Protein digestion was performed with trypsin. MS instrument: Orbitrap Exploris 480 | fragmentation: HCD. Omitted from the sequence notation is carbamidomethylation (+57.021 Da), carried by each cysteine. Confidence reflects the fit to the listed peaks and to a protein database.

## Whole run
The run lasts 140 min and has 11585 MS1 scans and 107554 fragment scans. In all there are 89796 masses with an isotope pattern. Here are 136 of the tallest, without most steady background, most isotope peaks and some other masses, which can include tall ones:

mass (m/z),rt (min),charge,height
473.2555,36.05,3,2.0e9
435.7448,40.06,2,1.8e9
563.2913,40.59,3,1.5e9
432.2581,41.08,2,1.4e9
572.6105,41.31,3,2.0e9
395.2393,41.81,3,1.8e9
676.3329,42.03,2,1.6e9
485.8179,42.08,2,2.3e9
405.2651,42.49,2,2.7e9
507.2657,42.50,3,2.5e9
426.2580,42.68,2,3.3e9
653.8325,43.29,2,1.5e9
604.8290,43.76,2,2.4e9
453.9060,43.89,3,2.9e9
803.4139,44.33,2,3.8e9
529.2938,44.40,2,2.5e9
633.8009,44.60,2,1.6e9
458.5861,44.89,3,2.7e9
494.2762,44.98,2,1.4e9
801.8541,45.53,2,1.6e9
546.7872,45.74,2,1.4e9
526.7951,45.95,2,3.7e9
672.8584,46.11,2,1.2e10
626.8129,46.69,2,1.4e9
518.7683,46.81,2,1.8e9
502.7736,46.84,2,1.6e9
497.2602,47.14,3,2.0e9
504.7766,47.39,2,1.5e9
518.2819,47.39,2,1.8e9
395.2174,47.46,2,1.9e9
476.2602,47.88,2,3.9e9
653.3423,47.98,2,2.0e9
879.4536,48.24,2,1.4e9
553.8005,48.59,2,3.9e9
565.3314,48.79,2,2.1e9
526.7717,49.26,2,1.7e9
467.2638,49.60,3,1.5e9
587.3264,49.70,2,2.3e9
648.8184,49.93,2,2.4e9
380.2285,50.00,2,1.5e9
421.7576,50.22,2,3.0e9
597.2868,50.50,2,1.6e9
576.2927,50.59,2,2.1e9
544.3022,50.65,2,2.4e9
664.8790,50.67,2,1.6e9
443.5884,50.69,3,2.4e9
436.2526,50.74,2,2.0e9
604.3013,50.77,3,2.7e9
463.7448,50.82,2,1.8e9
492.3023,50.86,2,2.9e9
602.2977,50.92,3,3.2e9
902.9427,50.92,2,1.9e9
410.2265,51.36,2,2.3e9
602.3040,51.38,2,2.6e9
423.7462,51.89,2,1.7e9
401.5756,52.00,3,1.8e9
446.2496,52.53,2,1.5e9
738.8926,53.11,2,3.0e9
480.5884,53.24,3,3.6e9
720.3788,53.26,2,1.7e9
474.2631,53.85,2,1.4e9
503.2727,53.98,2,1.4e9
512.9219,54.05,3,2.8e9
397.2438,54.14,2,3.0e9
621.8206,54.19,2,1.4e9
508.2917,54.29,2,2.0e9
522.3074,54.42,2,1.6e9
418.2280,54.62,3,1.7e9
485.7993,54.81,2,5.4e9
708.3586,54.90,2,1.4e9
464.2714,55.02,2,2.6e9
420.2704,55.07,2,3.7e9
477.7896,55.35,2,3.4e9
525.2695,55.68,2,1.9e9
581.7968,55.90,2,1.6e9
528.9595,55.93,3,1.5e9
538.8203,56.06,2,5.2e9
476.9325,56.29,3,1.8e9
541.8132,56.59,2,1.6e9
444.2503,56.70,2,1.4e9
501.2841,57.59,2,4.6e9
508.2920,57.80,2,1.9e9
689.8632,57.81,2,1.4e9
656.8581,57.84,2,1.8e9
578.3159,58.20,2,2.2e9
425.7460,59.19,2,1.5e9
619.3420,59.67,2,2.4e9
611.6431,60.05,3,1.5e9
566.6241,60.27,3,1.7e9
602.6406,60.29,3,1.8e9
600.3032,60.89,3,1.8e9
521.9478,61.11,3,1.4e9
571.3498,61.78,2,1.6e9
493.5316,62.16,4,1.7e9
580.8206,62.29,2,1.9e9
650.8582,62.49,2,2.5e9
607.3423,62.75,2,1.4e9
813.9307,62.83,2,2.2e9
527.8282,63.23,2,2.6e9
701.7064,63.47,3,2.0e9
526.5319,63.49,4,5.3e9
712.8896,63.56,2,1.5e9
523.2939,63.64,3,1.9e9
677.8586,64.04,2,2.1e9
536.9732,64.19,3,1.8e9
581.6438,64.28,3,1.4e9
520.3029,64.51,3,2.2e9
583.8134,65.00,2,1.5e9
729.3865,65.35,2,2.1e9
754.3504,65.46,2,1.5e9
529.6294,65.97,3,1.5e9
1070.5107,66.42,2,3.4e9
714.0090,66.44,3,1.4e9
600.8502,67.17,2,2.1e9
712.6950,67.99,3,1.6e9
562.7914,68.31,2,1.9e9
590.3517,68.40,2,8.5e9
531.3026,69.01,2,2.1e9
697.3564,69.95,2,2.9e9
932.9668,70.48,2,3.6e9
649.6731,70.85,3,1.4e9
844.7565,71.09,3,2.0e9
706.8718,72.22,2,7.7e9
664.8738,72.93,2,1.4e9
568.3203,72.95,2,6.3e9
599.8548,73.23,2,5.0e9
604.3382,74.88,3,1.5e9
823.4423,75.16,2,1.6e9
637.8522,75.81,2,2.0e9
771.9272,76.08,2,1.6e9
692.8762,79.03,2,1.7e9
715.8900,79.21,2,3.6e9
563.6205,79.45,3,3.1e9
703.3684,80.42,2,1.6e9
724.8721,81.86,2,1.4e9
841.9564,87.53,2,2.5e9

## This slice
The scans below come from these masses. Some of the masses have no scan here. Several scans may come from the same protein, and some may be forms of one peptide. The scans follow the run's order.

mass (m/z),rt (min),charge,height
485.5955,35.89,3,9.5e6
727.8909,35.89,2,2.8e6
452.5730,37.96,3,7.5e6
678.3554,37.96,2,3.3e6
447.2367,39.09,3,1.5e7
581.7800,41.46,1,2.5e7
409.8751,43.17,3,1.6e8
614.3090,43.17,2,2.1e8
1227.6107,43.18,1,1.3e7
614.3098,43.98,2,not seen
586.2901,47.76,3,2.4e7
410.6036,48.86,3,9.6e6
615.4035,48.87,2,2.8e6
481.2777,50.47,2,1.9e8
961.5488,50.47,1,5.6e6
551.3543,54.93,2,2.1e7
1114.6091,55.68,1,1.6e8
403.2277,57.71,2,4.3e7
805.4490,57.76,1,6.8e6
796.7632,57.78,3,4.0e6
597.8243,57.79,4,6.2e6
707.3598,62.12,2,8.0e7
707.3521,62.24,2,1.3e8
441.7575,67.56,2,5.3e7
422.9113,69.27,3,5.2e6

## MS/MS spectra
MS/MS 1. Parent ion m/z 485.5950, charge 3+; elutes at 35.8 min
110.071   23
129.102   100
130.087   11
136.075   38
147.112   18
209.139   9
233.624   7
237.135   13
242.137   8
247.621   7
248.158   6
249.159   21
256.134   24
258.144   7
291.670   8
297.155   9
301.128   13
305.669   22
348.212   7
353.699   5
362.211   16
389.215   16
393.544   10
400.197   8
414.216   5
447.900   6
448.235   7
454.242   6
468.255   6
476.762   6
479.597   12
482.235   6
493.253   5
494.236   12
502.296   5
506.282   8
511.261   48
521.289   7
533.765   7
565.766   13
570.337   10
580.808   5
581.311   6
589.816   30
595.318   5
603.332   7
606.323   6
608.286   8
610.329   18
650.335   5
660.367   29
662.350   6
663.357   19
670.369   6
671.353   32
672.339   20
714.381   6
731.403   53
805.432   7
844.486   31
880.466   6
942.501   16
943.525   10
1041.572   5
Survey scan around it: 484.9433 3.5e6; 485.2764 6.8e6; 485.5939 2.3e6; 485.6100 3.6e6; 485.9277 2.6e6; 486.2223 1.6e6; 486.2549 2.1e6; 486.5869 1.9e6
Match: IYHVHTDKNVTK (secure, 99%)
From: Pseudouridine synthase (DWX27_21615, A0A3E4KPQ3, Bacteroides intestinalis)
What each peak is: 147.11 (y1) | 248.16 (y2) | 805.43 (y7) | 942.50 (y8) | 1041.57 (y9) | 521.29 (y9^2) | 589.82 (y10^2) | 393.54 (y10^3) | 671.35 (y11^2) | 447.90 (y11^3) | 414.22 (b3) | 650.34 (b5) | 129.10 (y1-H2O) | 130.09 (y1-NH3) | 580.81 (y10-H2O^2) | 581.31 (y10-NH3^2) | 662.35 (y11-H2O^2) | 595.32 (b10-H2O^2) | 249.16 (a2) | 479.60 (precursor-H2O^3) | 400.20 (int. YHV) | 482.24 (int. HTDK) | 110.07 (immonium H) | 136.08 (immonium Y) | 448.24 (y11^3+i)

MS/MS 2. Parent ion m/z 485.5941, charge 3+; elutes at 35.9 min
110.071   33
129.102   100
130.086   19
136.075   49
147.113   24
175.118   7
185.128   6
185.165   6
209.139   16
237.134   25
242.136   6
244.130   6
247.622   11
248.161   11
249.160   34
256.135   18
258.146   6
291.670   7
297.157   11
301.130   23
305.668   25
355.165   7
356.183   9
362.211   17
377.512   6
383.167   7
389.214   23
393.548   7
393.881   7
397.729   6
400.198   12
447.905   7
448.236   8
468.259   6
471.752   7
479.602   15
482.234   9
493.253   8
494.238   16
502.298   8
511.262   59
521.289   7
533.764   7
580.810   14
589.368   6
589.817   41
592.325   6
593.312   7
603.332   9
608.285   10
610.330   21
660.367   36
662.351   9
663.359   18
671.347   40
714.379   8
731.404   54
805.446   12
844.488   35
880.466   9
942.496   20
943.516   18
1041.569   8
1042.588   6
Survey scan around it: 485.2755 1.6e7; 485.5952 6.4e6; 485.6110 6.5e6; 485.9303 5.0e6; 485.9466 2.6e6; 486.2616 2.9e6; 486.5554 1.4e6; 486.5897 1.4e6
The same precursor as scan 1 and at about the same time. Shared peaks include scan 1's y7, y8, y9, y9^2, y10^2, y10^3, y11^2 and y11^3.
Match: IYHVHTDKNVTK (secure, 99%)
From: Pseudouridine synthase (DWX27_21615, A0A3E4KPQ3, Bacteroides intestinalis)
What each peak is: 147.11 (y1) | 248.16 (y2) | 589.37 (y5) | 805.45 (y7) | 942.50 (y8) | 471.75 (y8^2) | 1041.57 (y9) | 521.29 (y9^2) | 589.82 (y10^2) | 393.55 (y10^3) | 671.35 (y11^2) | 447.91 (y11^3) | 129.10 (y1-H2O) | 130.09 (y1-NH3) | 580.81 (y10-H2O^2) | 662.35 (y11-H2O^2) | 249.16 (a2) | 400.20 (int. YHV) | 482.23 (int. HTDK) | 110.07 (immonium H) | 136.08 (immonium Y) | 393.88 (y10^3+i) | 448.24 (y11^3+i)

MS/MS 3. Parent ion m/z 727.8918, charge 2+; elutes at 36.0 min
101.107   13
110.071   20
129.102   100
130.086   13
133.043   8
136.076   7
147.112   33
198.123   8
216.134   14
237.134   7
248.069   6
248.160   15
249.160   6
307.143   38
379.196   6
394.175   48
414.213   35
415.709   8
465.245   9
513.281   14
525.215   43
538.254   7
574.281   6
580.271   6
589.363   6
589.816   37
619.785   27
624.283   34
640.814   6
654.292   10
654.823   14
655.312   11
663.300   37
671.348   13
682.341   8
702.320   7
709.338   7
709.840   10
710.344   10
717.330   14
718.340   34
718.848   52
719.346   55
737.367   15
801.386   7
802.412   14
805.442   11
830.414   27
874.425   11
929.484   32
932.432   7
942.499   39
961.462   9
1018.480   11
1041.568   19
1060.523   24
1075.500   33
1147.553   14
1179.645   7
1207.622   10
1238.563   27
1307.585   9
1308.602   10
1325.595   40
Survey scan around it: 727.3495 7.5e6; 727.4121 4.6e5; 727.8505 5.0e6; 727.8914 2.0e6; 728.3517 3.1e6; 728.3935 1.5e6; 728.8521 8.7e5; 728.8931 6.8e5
The same neutral mass as scan 1, at another charge and at about the same time. Recurring here: scan 1's b3, y1, y2, y7, y8, y9, y10^2 and y11^2.
Match: IYHVHTDKNVTK (secure, 99%)
From: Pseudouridine synthase (DWX27_21615, A0A3E4KPQ3, Bacteroides intestinalis)
What each peak is: 147.11 (y1) | 248.16 (y2) | 589.36 (y5) | 805.44 (y7) | 942.50 (y8) | 1041.57 (y9) | 589.82 (y10^2) | 671.35 (y11^2) | 414.21 (b3) | 513.28 (b4) | 1207.62 (b10) | 129.10 (y1-H2O) | 130.09 (y1-NH3) | 249.16 (a2) | 101.11 (immonium K) | 110.07 (immonium H) | 136.08 (immonium Y)
Probable second peptide in the scan: KSYGGSHIVMSCK (2+), giving 216.13 (b2) | 307.14 (y2) | 379.20 (b3) | 394.18 (y3) | 525.22 (y4) | 580.27 (b6) | 624.28 (y5) | 717.33 (b7) | 737.37 (y6) | 830.41 (b8) | 874.43 (y7) | 929.48 (b9) | 961.46 (y8) | 1018.48 (y9) | 1060.52 (b10) | 1075.50 (y10) | 1147.55 (b11) | 1238.56 (y11) | 1307.59 (b12) | 1325.60 (y12)

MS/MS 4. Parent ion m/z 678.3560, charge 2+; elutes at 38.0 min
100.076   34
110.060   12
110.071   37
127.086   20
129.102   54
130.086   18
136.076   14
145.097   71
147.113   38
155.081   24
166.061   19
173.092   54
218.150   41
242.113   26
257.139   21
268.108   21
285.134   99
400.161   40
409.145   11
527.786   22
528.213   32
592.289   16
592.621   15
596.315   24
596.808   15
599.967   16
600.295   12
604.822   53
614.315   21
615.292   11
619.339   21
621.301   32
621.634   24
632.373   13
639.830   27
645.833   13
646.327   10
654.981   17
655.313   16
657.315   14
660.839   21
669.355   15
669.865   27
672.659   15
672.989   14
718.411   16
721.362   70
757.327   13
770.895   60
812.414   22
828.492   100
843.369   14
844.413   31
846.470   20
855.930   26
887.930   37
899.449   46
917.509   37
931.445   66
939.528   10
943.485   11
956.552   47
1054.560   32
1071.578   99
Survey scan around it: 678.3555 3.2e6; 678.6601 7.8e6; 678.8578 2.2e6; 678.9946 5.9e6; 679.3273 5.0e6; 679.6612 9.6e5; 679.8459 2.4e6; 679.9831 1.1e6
Match: FHDQPVSIERK (secure, 99%)
From: Pseudouridine synthase (DWX27_21615, A0A3E4KPQ3, Bacteroides intestinalis)
What each peak is: 147.11 (y1) | 632.37 (y5) | 828.49 (y7) | 956.55 (y8) | 1071.58 (y9) | 604.82 (y10^2) | 285.13 (b2) | 400.16 (b3) | 129.10 (y1-H2O) | 130.09 (y1-NH3) | 939.53 (y8-NH3) | 1054.56 (y9-NH3) | 257.14 (a2) | 669.36 (precursor-H2O^2) | 110.07 (immonium H)
Probable second peptide in the scan: ATSSM[Oxidation]VYSHHAQVSNSIAK (3+), giving 173.09 (b2) | 218.15 (y2) | 619.34 (y6) | 718.41 (y7) | 846.47 (y8) | 917.51 (y9)

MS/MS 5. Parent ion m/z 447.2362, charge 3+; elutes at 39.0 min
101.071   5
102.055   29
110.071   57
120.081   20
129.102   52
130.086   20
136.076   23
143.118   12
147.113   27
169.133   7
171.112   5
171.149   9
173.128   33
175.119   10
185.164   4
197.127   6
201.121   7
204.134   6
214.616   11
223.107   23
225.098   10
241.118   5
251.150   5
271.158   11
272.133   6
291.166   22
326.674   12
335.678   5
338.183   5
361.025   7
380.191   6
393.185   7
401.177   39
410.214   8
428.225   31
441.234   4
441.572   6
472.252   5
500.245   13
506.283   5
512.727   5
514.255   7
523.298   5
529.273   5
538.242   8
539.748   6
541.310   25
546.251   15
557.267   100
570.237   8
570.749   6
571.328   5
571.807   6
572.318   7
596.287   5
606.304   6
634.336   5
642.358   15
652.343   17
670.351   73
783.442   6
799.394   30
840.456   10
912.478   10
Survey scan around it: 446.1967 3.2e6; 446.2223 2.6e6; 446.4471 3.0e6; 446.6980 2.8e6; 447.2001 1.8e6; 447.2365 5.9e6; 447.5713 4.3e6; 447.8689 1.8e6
Match: RDEVGIEIHSGK (secure, 99%)
From: Pseudouridine synthase (DWX27_21615, A0A3E4KPQ3, Bacteroides intestinalis)
What each peak is: 147.11 (y1) | 204.13 (y2) | 291.17 (y3) | 428.23 (y4) | 214.62 (y4^2) | 541.31 (y5) | 271.16 (y5^2) | 783.44 (y7) | 840.46 (y8) | 272.13 (b2) | 401.18 (b3) | 500.25 (b4) | 557.27 (b5) | 670.35 (b6) | 335.68 (b6^2) | 799.39 (b7) | 912.48 (b8) | 129.10 (y1-H2O) | 130.09 (y1-NH3) | 410.21 (y4-H2O) | 523.30 (y5-H2O) | 652.34 (b6-H2O) | 326.67 (b6-H2O^2) | 472.25 (a4) | 529.27 (a5) | 642.36 (a6) | 441.23 (precursor-H2O^3) | 143.12 (int. GI-CO) | 171.11 (int. GI) | 225.10 (int. HS) | 251.15 (int. IH) | 338.18 (int. IHS) | 380.19 (int. EIH) | 102.06 (immonium E) | 110.07 (immonium H) | 441.57 (precursor-H2O^3+i)

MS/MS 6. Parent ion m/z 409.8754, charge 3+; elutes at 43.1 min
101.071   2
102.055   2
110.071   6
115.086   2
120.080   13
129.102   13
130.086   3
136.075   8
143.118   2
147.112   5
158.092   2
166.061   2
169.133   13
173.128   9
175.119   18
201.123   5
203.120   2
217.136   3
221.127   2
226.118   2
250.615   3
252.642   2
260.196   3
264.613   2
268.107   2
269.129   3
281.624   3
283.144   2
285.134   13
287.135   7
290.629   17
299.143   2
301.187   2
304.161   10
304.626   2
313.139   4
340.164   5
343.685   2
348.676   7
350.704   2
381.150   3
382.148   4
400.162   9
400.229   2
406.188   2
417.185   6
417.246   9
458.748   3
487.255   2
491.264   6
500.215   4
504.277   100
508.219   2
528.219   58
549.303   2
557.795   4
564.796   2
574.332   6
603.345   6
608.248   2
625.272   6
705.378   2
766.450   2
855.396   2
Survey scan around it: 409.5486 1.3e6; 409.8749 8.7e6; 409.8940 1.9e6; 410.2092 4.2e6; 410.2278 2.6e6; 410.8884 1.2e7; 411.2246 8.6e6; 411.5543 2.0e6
Relative to scan 4, this peptide measures about 128.09 Da lighter. Shared peaks include that scan's b2 and b3. Moved by the same mass: that scan's y5 to 504.28 (y4 here).
Match: FHDQPVSIER (secure, 99%)
From: Pseudouridine synthase (DWX27_21615, A0A3E4KPQ3, Bacteroides intestinalis)
What each peak is: 175.12 (y1) | 304.16 (y2) | 417.25 (y3) | 504.28 (y4) | 252.64 (y4^2) | 603.35 (y5) | 350.70 (y6^2) | 285.13 (b2) | 400.16 (b3) | 528.22 (b4) | 264.61 (b4^2) | 625.27 (b5) | 313.14 (b5^2) | 406.19 (b7^2) | 158.09 (y1-NH3) | 287.14 (y2-NH3) | 487.26 (y4-NH3) | 382.15 (b3-H2O) | 608.25 (b5-NH3) | 304.63 (b5-NH3^2) | 173.13 (int. SI-CO) | 201.12 (int. SI) | 226.12 (int. QP) | 381.15 (int. HDQ) | 101.07 (immonium Q) | 102.06 (immonium E) | 110.07 (immonium H) | 120.08 (immonium F)

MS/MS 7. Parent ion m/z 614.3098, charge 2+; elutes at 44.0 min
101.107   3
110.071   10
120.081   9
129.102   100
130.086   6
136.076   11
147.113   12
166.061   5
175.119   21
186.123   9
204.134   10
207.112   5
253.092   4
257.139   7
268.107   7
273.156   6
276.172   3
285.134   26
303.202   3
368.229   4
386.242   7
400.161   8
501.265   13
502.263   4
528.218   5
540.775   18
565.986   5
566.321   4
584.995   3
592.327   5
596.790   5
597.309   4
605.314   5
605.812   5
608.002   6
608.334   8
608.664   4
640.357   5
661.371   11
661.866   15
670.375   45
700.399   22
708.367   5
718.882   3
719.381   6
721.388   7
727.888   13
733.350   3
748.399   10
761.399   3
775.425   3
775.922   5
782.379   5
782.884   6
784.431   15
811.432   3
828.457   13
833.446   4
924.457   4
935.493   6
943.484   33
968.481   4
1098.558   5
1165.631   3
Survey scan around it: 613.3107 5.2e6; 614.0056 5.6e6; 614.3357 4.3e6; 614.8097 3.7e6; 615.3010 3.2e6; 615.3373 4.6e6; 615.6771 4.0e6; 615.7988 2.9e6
The same neutral mass as scan 6, at another charge. Recurring here: scan 6's b2, b3, b4 and y1.
Match: FHDQPVSIER (secure, 99%)
From: Pseudouridine synthase (DWX27_21615, A0A3E4KPQ3, Bacteroides intestinalis)
What each peak is: 175.12 (y1) | 700.40 (y6) | 828.46 (y7) | 943.48 (y8) | 540.78 (y9^2) | 285.13 (b2) | 400.16 (b3) | 528.22 (b4) | 924.46 (b8) | 811.43 (y7-NH3) | 257.14 (a2) | 110.07 (immonium H) | 120.08 (immonium F)
Probable second peptide in the scan: KYNLGNAYVGK (2+), giving 147.11 (y1) | 204.13 (y2) | 303.20 (y3) | 708.37 (y7) | 761.40 (b7) | 935.49 (y9) | 1098.56 (y10)

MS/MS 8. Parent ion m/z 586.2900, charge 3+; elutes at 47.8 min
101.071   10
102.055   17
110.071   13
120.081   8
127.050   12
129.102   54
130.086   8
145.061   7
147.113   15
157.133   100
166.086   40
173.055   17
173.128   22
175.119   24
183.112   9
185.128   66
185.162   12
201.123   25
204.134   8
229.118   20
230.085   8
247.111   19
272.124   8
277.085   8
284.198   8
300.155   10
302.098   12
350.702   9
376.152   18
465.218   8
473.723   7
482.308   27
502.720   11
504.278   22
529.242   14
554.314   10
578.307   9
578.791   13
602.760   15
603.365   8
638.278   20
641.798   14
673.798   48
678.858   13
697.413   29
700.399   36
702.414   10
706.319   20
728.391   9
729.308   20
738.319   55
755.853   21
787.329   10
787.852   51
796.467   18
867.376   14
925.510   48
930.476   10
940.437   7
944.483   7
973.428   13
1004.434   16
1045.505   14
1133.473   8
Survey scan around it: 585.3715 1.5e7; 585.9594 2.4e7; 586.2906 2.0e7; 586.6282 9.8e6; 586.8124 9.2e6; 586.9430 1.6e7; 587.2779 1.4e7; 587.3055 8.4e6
Relative to scan 6, the neutral mass is about 529.24 Da heavier. Recurring here: scan 6's y1, y4 and y6^2. Moved by the same mass, divided by the ion's charge: that scan's b4^2 to 529.24 (b9^2 here).
Match: GDEVKFHDQ[Deamidated]PVSIER (probable, 95%)
From: Pseudouridine synthase (DWX27_21615, A0A3E4KPQ3, Bacteroides intestinalis)
What each peak is: 175.12 (y1) | 504.28 (y4) | 700.40 (y6) | 350.70 (y6^2) | 944.48 (y8) | 678.86 (y11^2) | 728.39 (y12^2) | 173.06 (b2) | 302.10 (b3) | 529.24 (b9^2) | 145.06 (a2) | 102.06 (immonium E) | 110.07 (immonium H) | 120.08 (immonium F)

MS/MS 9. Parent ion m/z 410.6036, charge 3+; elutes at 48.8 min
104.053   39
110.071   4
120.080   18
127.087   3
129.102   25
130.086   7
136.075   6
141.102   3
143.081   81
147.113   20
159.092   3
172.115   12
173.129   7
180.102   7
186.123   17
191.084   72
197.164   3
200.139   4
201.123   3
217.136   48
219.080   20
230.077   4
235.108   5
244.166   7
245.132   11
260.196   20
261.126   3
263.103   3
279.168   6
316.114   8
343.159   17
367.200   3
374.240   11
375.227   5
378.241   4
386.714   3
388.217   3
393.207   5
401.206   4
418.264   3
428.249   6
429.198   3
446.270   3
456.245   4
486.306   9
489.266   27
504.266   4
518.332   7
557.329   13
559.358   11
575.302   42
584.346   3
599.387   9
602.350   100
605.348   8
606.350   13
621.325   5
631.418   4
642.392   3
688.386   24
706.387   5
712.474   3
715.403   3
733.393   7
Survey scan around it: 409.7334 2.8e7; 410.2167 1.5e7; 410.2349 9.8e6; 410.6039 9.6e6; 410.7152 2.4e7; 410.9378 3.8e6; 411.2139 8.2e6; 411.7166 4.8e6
Match: KIYILLNKPK (probable, 90%)
From: Pseudouridine synthase (DWX27_21615, A0A3E4KPQ3, Bacteroides intestinalis)
What each peak is: 147.11 (y1) | 244.17 (y2) | 486.31 (y4) | 599.39 (y5) | 712.47 (y6) | 518.33 (b4) | 631.42 (b5) | 129.10 (y1-H2O) | 130.09 (y1-NH3) | 136.08 (immonium Y)
Probable second peptide in the scan: MLAEDLK (2+), giving 245.13 (b2) | 260.20 (y2) | 375.23 (y3) | 504.27 (y4) | 575.30 (y5) | 688.39 (y6)

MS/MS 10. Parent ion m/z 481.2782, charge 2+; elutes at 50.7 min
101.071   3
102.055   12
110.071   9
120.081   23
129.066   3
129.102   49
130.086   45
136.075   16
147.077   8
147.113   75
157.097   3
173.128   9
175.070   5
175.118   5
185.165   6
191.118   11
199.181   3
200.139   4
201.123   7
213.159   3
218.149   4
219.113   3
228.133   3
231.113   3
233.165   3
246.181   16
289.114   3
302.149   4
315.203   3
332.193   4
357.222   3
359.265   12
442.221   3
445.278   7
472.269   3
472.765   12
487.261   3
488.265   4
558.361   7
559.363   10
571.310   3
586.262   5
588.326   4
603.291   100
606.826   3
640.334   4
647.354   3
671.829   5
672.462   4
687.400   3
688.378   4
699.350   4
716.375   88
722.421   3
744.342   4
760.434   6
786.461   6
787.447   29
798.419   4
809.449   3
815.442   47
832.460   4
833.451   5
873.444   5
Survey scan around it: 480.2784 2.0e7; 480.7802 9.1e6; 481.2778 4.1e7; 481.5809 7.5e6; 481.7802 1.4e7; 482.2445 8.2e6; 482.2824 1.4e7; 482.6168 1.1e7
Match: RTVMDLVK (secure, 98%)
From: Pseudouridine synthase (DWX27_21615, A0A3E4KPQ3, Bacteroides intestinalis)
What each peak is: 147.11 (y1) | 246.18 (y2) | 359.27 (y3) | 357.22 (b3) | 488.27 (b4) | 603.29 (b5) | 302.15 (b5^2) | 716.38 (b6) | 815.44 (b7) | 129.10 (y1-H2O) | 130.09 (y1-NH3) | 586.26 (b5-NH3) | 699.35 (b6-NH3) | 798.42 (b7-NH3) | 688.38 (a6) | 787.45 (a7) | 472.27 (precursor-H2O^2) | 472.77 (precursor-NH3^2) | 173.13 (int. TV-CO) | 185.17 (int. LV-CO) | 201.12 (int. TV) | 213.16 (int. LV)

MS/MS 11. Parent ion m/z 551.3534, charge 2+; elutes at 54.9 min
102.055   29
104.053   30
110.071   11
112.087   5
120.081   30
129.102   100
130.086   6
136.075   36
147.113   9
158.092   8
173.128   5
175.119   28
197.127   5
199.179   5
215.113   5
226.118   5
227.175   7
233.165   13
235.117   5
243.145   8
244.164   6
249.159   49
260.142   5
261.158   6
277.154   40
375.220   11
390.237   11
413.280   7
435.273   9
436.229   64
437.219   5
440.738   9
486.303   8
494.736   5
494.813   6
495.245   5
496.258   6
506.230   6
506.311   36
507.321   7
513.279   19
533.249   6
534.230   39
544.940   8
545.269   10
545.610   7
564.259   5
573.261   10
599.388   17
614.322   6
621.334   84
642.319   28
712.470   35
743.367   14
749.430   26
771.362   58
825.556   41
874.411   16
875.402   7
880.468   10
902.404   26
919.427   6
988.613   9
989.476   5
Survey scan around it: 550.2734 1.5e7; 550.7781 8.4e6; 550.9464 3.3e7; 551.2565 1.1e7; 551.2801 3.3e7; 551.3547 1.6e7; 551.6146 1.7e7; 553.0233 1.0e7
Compared with scan 9, the neutral mass is about 128.10 Da lighter. Recurring here: scan 9's y1, y2, y4, y5 and y6. Shifted by that mass: that scan's b4 to 390.24 (b3 here).
Match: IYILLNKPK (secure, 99%)
From: Pseudouridine synthase (DWX27_21615, A0A3E4KPQ3, Bacteroides intestinalis)
What each peak is: 147.11 (y1) | 244.16 (y2) | 486.30 (y4) | 599.39 (y5) | 712.47 (y6) | 825.56 (y7) | 413.28 (y7^2) | 988.61 (y8) | 494.81 (y8^2) | 277.15 (b2) | 390.24 (b3) | 129.10 (y1-H2O) | 130.09 (y1-NH3) | 249.16 (a2) | 136.08 (immonium Y)
Probable second peptide in the scan: RINEEEMKDAFLR (3+), giving 175.12 (y1) | 435.27 (y3) | 506.31 (y4) | 513.28 (b4) | 621.33 (y5) | 642.32 (b5) | 749.43 (y6) | 771.36 (b6) | 880.47 (y7) | 902.40 (b7)

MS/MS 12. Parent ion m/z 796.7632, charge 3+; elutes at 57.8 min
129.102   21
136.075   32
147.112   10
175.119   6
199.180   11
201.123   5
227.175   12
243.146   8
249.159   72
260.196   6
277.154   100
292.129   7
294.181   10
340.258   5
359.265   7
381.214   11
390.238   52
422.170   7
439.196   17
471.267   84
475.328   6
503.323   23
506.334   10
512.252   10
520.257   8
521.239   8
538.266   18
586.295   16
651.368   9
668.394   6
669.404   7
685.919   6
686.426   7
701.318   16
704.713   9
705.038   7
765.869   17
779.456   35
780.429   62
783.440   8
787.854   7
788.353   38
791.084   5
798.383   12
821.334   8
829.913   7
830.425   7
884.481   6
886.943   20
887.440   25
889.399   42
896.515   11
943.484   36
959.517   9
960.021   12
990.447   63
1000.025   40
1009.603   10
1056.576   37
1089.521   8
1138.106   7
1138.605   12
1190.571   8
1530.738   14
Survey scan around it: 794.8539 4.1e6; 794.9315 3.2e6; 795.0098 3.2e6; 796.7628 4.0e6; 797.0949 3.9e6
Compared with scan 11, the neutral mass is about 1286.58 Da heavier. The peaks in common include scan 11's b2 and b3. Shifted by that mass, divided by the ion's charge: scan 11's y2 to 1530.74 (y14 here), y7^2 to 1056.58 (y19^2 here), y8^2 to 1138.11 (y20^2 here).
Match: IYILLNKPKDTVTTSDDPQAR (secure, 99%)
From: Pseudouridine synthase (DWX27_21615, A0A3E4KPQ3, Bacteroides intestinalis)
What each peak is: 175.12 (y1) | 471.27 (y4) | 586.30 (y5) | 701.32 (y6) | 788.35 (y7) | 889.40 (y8) | 990.45 (y9) | 1089.52 (y10) | 1190.57 (y11) | 1530.74 (y14) | 765.87 (y14^2) | 829.91 (y15^2) | 886.94 (y16^2) | 943.48 (y17^2) | 1000.03 (y18^2) | 1056.58 (y19^2) | 704.71 (y19^3) | 1138.11 (y20^2) | 277.15 (b2) | 390.24 (b3) | 503.32 (b4) | 959.52 (b17^2) | 249.16 (a2) | 475.33 (a4) | 791.08 (precursor-NH3^3) | 199.18 (int. IL-CO) | 201.12 (int. TV) | 227.18 (int. IL) | 243.15 (int. NK) | 340.26 (int. ILL) | 136.08 (immonium Y) | 887.44 (y16^2+i) | 960.02 (b17^2+i) | 1138.61 (y20^2+i)

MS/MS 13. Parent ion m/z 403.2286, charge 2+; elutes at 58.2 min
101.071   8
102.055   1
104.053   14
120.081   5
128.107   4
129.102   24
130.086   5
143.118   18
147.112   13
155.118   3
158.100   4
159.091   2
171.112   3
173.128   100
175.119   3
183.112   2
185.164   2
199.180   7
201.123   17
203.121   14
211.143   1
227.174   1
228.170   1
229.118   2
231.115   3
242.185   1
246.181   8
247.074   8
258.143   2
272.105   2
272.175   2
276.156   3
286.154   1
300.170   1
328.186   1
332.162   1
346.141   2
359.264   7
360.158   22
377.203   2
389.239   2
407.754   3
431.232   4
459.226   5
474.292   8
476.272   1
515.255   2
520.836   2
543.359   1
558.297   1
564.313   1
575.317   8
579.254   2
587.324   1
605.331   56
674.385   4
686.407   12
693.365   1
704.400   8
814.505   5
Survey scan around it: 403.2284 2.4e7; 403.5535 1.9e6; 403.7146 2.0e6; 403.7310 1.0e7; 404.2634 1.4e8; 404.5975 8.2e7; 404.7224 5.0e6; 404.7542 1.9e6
Relative to scan 10, this peptide measures about 156.10 Da lighter. Shared peaks include that scan's y1, y2 and y3. Shifted by that mass: that scan's b3 to 201.12 (b2 here), b4 to 332.16 (b3 here).
Match: TVMDLVK (secure, 99%)
From: Pseudouridine synthase (DWX27_21615, A0A3E4KPQ3, Bacteroides intestinalis)
What each peak is: 147.11 (y1) | 246.18 (y2) | 359.26 (y3) | 474.29 (y4) | 605.33 (y5) | 704.40 (y6) | 201.12 (b2) | 332.16 (b3) | 129.10 (y1-H2O) | 130.09 (y1-NH3) | 228.17 (y2-H2O) | 587.32 (y5-H2O) | 183.11 (b2-H2O) | 173.13 (a2) | 203.12 (int. VM-CO) | 229.12 (int. DL) | 231.12 (int. VM) | 247.07 (int. MD) | 328.19 (int. DLV) | 346.14 (int. VMD) | 360.16 (int. MDL) | 459.23 (int. VMDL) | 104.05 (immonium M)

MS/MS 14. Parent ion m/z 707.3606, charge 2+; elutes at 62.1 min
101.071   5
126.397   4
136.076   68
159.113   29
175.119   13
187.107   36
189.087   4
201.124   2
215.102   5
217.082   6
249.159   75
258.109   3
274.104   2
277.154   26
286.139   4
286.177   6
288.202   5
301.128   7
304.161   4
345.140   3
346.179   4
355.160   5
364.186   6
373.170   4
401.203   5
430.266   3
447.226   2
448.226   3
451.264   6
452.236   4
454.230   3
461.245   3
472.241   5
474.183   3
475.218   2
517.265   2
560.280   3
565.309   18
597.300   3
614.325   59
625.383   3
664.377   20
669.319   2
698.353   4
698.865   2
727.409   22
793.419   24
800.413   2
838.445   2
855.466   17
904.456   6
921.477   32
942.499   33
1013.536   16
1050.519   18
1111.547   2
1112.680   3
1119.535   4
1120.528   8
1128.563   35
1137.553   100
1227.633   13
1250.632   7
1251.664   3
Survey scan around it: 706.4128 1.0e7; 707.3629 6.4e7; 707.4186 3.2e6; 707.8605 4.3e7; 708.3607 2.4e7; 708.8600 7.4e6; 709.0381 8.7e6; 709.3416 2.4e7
Match: YLSEQEVNYLR (probable, 90%)
From: Pseudouridine synthase (DWX27_21615, A0A3E4KPQ3, Bacteroides intestinalis)
What each peak is: 175.12 (y1) | 288.20 (y2) | 451.26 (y3) | 565.31 (y4) | 664.38 (y5) | 793.42 (y6) | 921.48 (y7) | 461.25 (y7^2) | 1050.52 (y8) | 1137.55 (y9) | 1250.63 (y10) | 277.15 (b2) | 364.19 (b3) | 904.46 (y7-NH3) | 452.24 (y7-H2O^2) | 1119.54 (y9-H2O) | 1120.53 (y9-NH3) | 560.28 (y9-H2O^2) | 346.18 (b3-H2O) | 475.22 (b4-H2O) | 249.16 (a2) | 698.35 (precursor-H2O^2) | 189.09 (int. SE-CO) | 201.12 (int. LS) | 217.08 (int. SE) | 258.11 (int. EQ) | 345.14 (int. SEQ) | 474.18 (int. SEQE) | 101.07 (immonium Q) | 136.08 (immonium Y)
Probable second peptide in the scan: SVVDASQLPNVER (2+), giving 187.11 (b2) | 286.18 (b3) | 304.16 (y2) | 401.20 (b4) | 472.24 (b5) | 614.33 (y5) | 727.41 (y6) | 800.41 (b8) | 855.47 (y7) | 942.50 (y8) | 1013.54 (y9) | 1128.56 (y10) | 1227.63 (y11)

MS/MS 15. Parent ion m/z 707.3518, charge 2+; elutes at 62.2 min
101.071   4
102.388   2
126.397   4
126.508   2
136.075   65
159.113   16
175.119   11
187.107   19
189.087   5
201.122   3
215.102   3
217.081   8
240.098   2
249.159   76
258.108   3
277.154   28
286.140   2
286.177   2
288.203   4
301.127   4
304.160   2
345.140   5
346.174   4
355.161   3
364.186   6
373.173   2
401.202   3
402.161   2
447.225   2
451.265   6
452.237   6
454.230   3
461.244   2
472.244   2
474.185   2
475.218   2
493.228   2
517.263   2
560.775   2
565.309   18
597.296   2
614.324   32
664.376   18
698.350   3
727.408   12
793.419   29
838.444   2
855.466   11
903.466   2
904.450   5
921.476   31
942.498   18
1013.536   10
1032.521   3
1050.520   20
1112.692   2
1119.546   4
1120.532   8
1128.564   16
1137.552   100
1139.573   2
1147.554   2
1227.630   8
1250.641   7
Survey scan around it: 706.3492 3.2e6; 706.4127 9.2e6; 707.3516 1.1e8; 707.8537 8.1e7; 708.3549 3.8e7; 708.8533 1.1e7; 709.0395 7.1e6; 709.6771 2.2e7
The same precursor as scan 14 and at about the same time. The peaks in common include that scan's y4, y5, y6, y7, y7^2, y8, y9 and y10.
Match: YLSEQEVNYLR (secure, 99%)
From: Pseudouridine synthase (DWX27_21615, A0A3E4KPQ3, Bacteroides intestinalis)
What each peak is: 175.12 (y1) | 288.20 (y2) | 451.27 (y3) | 565.31 (y4) | 664.38 (y5) | 793.42 (y6) | 921.48 (y7) | 461.24 (y7^2) | 1050.52 (y8) | 1137.55 (y9) | 1250.64 (y10) | 277.15 (b2) | 364.19 (b3) | 493.23 (b4) | 903.47 (y7-H2O) | 904.45 (y7-NH3) | 452.24 (y7-H2O^2) | 1119.55 (y9-H2O) | 1120.53 (y9-NH3) | 346.17 (b3-H2O) | 475.22 (b4-H2O) | 249.16 (a2) | 698.35 (precursor-H2O^2) | 189.09 (int. SE-CO) | 201.12 (int. LS) | 217.08 (int. SE) | 240.10 (int. EQ-H2O) | 258.11 (int. EQ) | 345.14 (int. SEQ) | 474.19 (int. SEQE) | 101.07 (immonium Q) | 136.08 (immonium Y)
Probable second peptide in the scan: SVVDASQLPNVER (2+), giving 187.11 (b2) | 286.18 (b3) | 304.16 (y2) | 401.20 (b4) | 614.32 (y5) | 727.41 (y6) | 855.47 (y7) | 942.50 (y8) | 1013.54 (y9) | 1128.56 (y10) | 1227.63 (y11)

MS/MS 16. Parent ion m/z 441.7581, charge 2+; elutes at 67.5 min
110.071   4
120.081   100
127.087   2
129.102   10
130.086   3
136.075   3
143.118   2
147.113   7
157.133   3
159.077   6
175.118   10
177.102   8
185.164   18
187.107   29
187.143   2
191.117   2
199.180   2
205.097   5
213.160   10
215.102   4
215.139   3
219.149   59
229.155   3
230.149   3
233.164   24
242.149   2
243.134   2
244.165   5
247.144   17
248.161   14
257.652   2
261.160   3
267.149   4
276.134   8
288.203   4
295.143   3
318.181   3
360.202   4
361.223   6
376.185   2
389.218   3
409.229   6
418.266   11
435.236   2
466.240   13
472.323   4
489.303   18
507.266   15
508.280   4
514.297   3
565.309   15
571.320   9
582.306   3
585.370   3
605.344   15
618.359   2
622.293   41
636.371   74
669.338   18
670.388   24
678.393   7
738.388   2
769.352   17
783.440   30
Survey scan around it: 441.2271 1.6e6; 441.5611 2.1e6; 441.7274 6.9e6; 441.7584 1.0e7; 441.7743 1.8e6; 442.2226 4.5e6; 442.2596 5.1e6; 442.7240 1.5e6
Match: VFFAGLTK (secure, 99%)
From: Pseudouridine synthase (DWX27_21615, A0A3E4KPQ3, Bacteroides intestinalis)
What each peak is: 147.11 (y1) | 248.16 (y2) | 418.27 (y4) | 489.30 (y5) | 636.37 (y6) | 783.44 (y7) | 247.14 (b2) | 129.10 (y1-H2O) | 130.09 (y1-NH3) | 230.15 (y2-H2O) | 618.36 (y6-H2O) | 219.15 (a2) | 187.14 (int. LT-CO) | 215.14 (int. LT) | 242.15 (int. AGL) | 267.15 (int. FF-CO) | 276.13 (int. FAG) | 295.14 (int. FF) | 389.22 (int. FAGL) | 120.08 (immonium F)

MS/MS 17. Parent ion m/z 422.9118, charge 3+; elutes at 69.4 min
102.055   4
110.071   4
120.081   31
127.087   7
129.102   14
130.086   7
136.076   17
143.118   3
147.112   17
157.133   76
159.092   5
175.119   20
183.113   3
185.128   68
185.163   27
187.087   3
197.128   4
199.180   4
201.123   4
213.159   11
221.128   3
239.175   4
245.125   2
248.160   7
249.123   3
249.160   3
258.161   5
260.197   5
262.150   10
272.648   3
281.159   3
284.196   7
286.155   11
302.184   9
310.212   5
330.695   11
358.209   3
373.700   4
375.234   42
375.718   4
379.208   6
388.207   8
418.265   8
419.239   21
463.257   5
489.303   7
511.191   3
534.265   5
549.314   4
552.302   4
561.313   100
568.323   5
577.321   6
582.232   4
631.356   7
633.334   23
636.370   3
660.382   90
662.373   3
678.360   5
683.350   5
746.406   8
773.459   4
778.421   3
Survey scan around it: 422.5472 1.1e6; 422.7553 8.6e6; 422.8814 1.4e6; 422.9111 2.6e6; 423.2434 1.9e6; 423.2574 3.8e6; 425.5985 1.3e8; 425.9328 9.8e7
Against scan 16, the neutral mass is about 384.21 Da heavier. The peaks in common include that scan's y1, y2, y4, y5 and y6. Shifted by that mass: scan 16's b2 to 631.36 (b5 here).
Match: LDRVFFAGLTK (probable, 90%)
From: Pseudouridine synthase (DWX27_21615, A0A3E4KPQ3, Bacteroides intestinalis)
What each peak is: 147.11 (y1) | 248.16 (y2) | 418.27 (y4) | 489.30 (y5) | 636.37 (y6) | 577.32 (y10^2) | 631.36 (b5) | 778.42 (b6) | 129.10 (y1-H2O) | 130.09 (y1-NH3) | 552.30 (b10-NH3^2) | 201.12 (a2) | 120.08 (immonium F)
Probable second peptide in the scan: ALVWLSR (2+), giving 175.12 (y1) | 185.13 (b2) | 262.15 (y2) | 284.20 (b3) | 375.23 (y3) | 561.31 (y4) | 660.38 (y5)

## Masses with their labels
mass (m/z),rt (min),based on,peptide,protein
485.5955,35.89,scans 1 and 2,IYHVHTDKNVTK,Pseudouridine synthase (A0A3E4KPQ3)
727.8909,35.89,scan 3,IYHVHTDKNVTK,Pseudouridine synthase (A0A3E4KPQ3)
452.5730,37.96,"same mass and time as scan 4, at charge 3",FHDQPVSIERK,Pseudouridine synthase (A0A3E4KPQ3)
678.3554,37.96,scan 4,FHDQPVSIERK,Pseudouridine synthase (A0A3E4KPQ3)
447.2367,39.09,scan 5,RDEVGIEIHSGK,Pseudouridine synthase (A0A3E4KPQ3)
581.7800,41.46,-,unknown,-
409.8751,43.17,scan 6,FHDQPVSIER,Pseudouridine synthase (A0A3E4KPQ3)
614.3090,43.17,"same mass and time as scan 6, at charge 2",FHDQPVSIER,Pseudouridine synthase (A0A3E4KPQ3)
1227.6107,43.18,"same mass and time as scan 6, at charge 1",FHDQPVSIER,Pseudouridine synthase (A0A3E4KPQ3)
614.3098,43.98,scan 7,FHDQPVSIER,Pseudouridine synthase (A0A3E4KPQ3)
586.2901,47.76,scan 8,GDEVKFHDQ[Deamidated]PVSIER,Pseudouridine synthase (A0A3E4KPQ3)
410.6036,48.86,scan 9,KIYILLNKPK,Pseudouridine synthase (A0A3E4KPQ3)
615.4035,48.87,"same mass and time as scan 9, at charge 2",KIYILLNKPK,Pseudouridine synthase (A0A3E4KPQ3)
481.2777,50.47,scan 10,RTVMDLVK,Pseudouridine synthase (A0A3E4KPQ3)
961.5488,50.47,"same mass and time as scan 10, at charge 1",RTVMDLVK,Pseudouridine synthase (A0A3E4KPQ3)
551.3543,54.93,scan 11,IYILLNKPK,Pseudouridine synthase (A0A3E4KPQ3)
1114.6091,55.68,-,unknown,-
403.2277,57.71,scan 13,TVMDLVK,Pseudouridine synthase (A0A3E4KPQ3)
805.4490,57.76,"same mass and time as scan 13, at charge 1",TVMDLVK,Pseudouridine synthase (A0A3E4KPQ3)
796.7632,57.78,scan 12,IYILLNKPKDTVTTSDDPQAR,Pseudouridine synthase (A0A3E4KPQ3)
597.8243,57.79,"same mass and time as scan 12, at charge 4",IYILLNKPKDTVTTSDDPQAR,Pseudouridine synthase (A0A3E4KPQ3)
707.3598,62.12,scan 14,YLSEQEVNYLR,Pseudouridine synthase (A0A3E4KPQ3)
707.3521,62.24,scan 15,YLSEQEVNYLR,Pseudouridine synthase (A0A3E4KPQ3)
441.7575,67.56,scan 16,VFFAGLTK,Pseudouridine synthase (A0A3E4KPQ3)
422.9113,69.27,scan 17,LDRVFFAGLTK,Pseudouridine synthase (A0A3E4KPQ3)

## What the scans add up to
- Scans 1, 2, 3, 4, 5, 6, 7, 8, 9, 10, 11, 12, 13, 14, 15, 16 and 17: 13 peptides of Pseudouridine synthase (DWX27_21615, A0A3E4KPQ3, Bacteroides intestinalis). These scans cover residues 292-336, 379-390, 420-431, 449-459 and 469-479 of its 484 residues.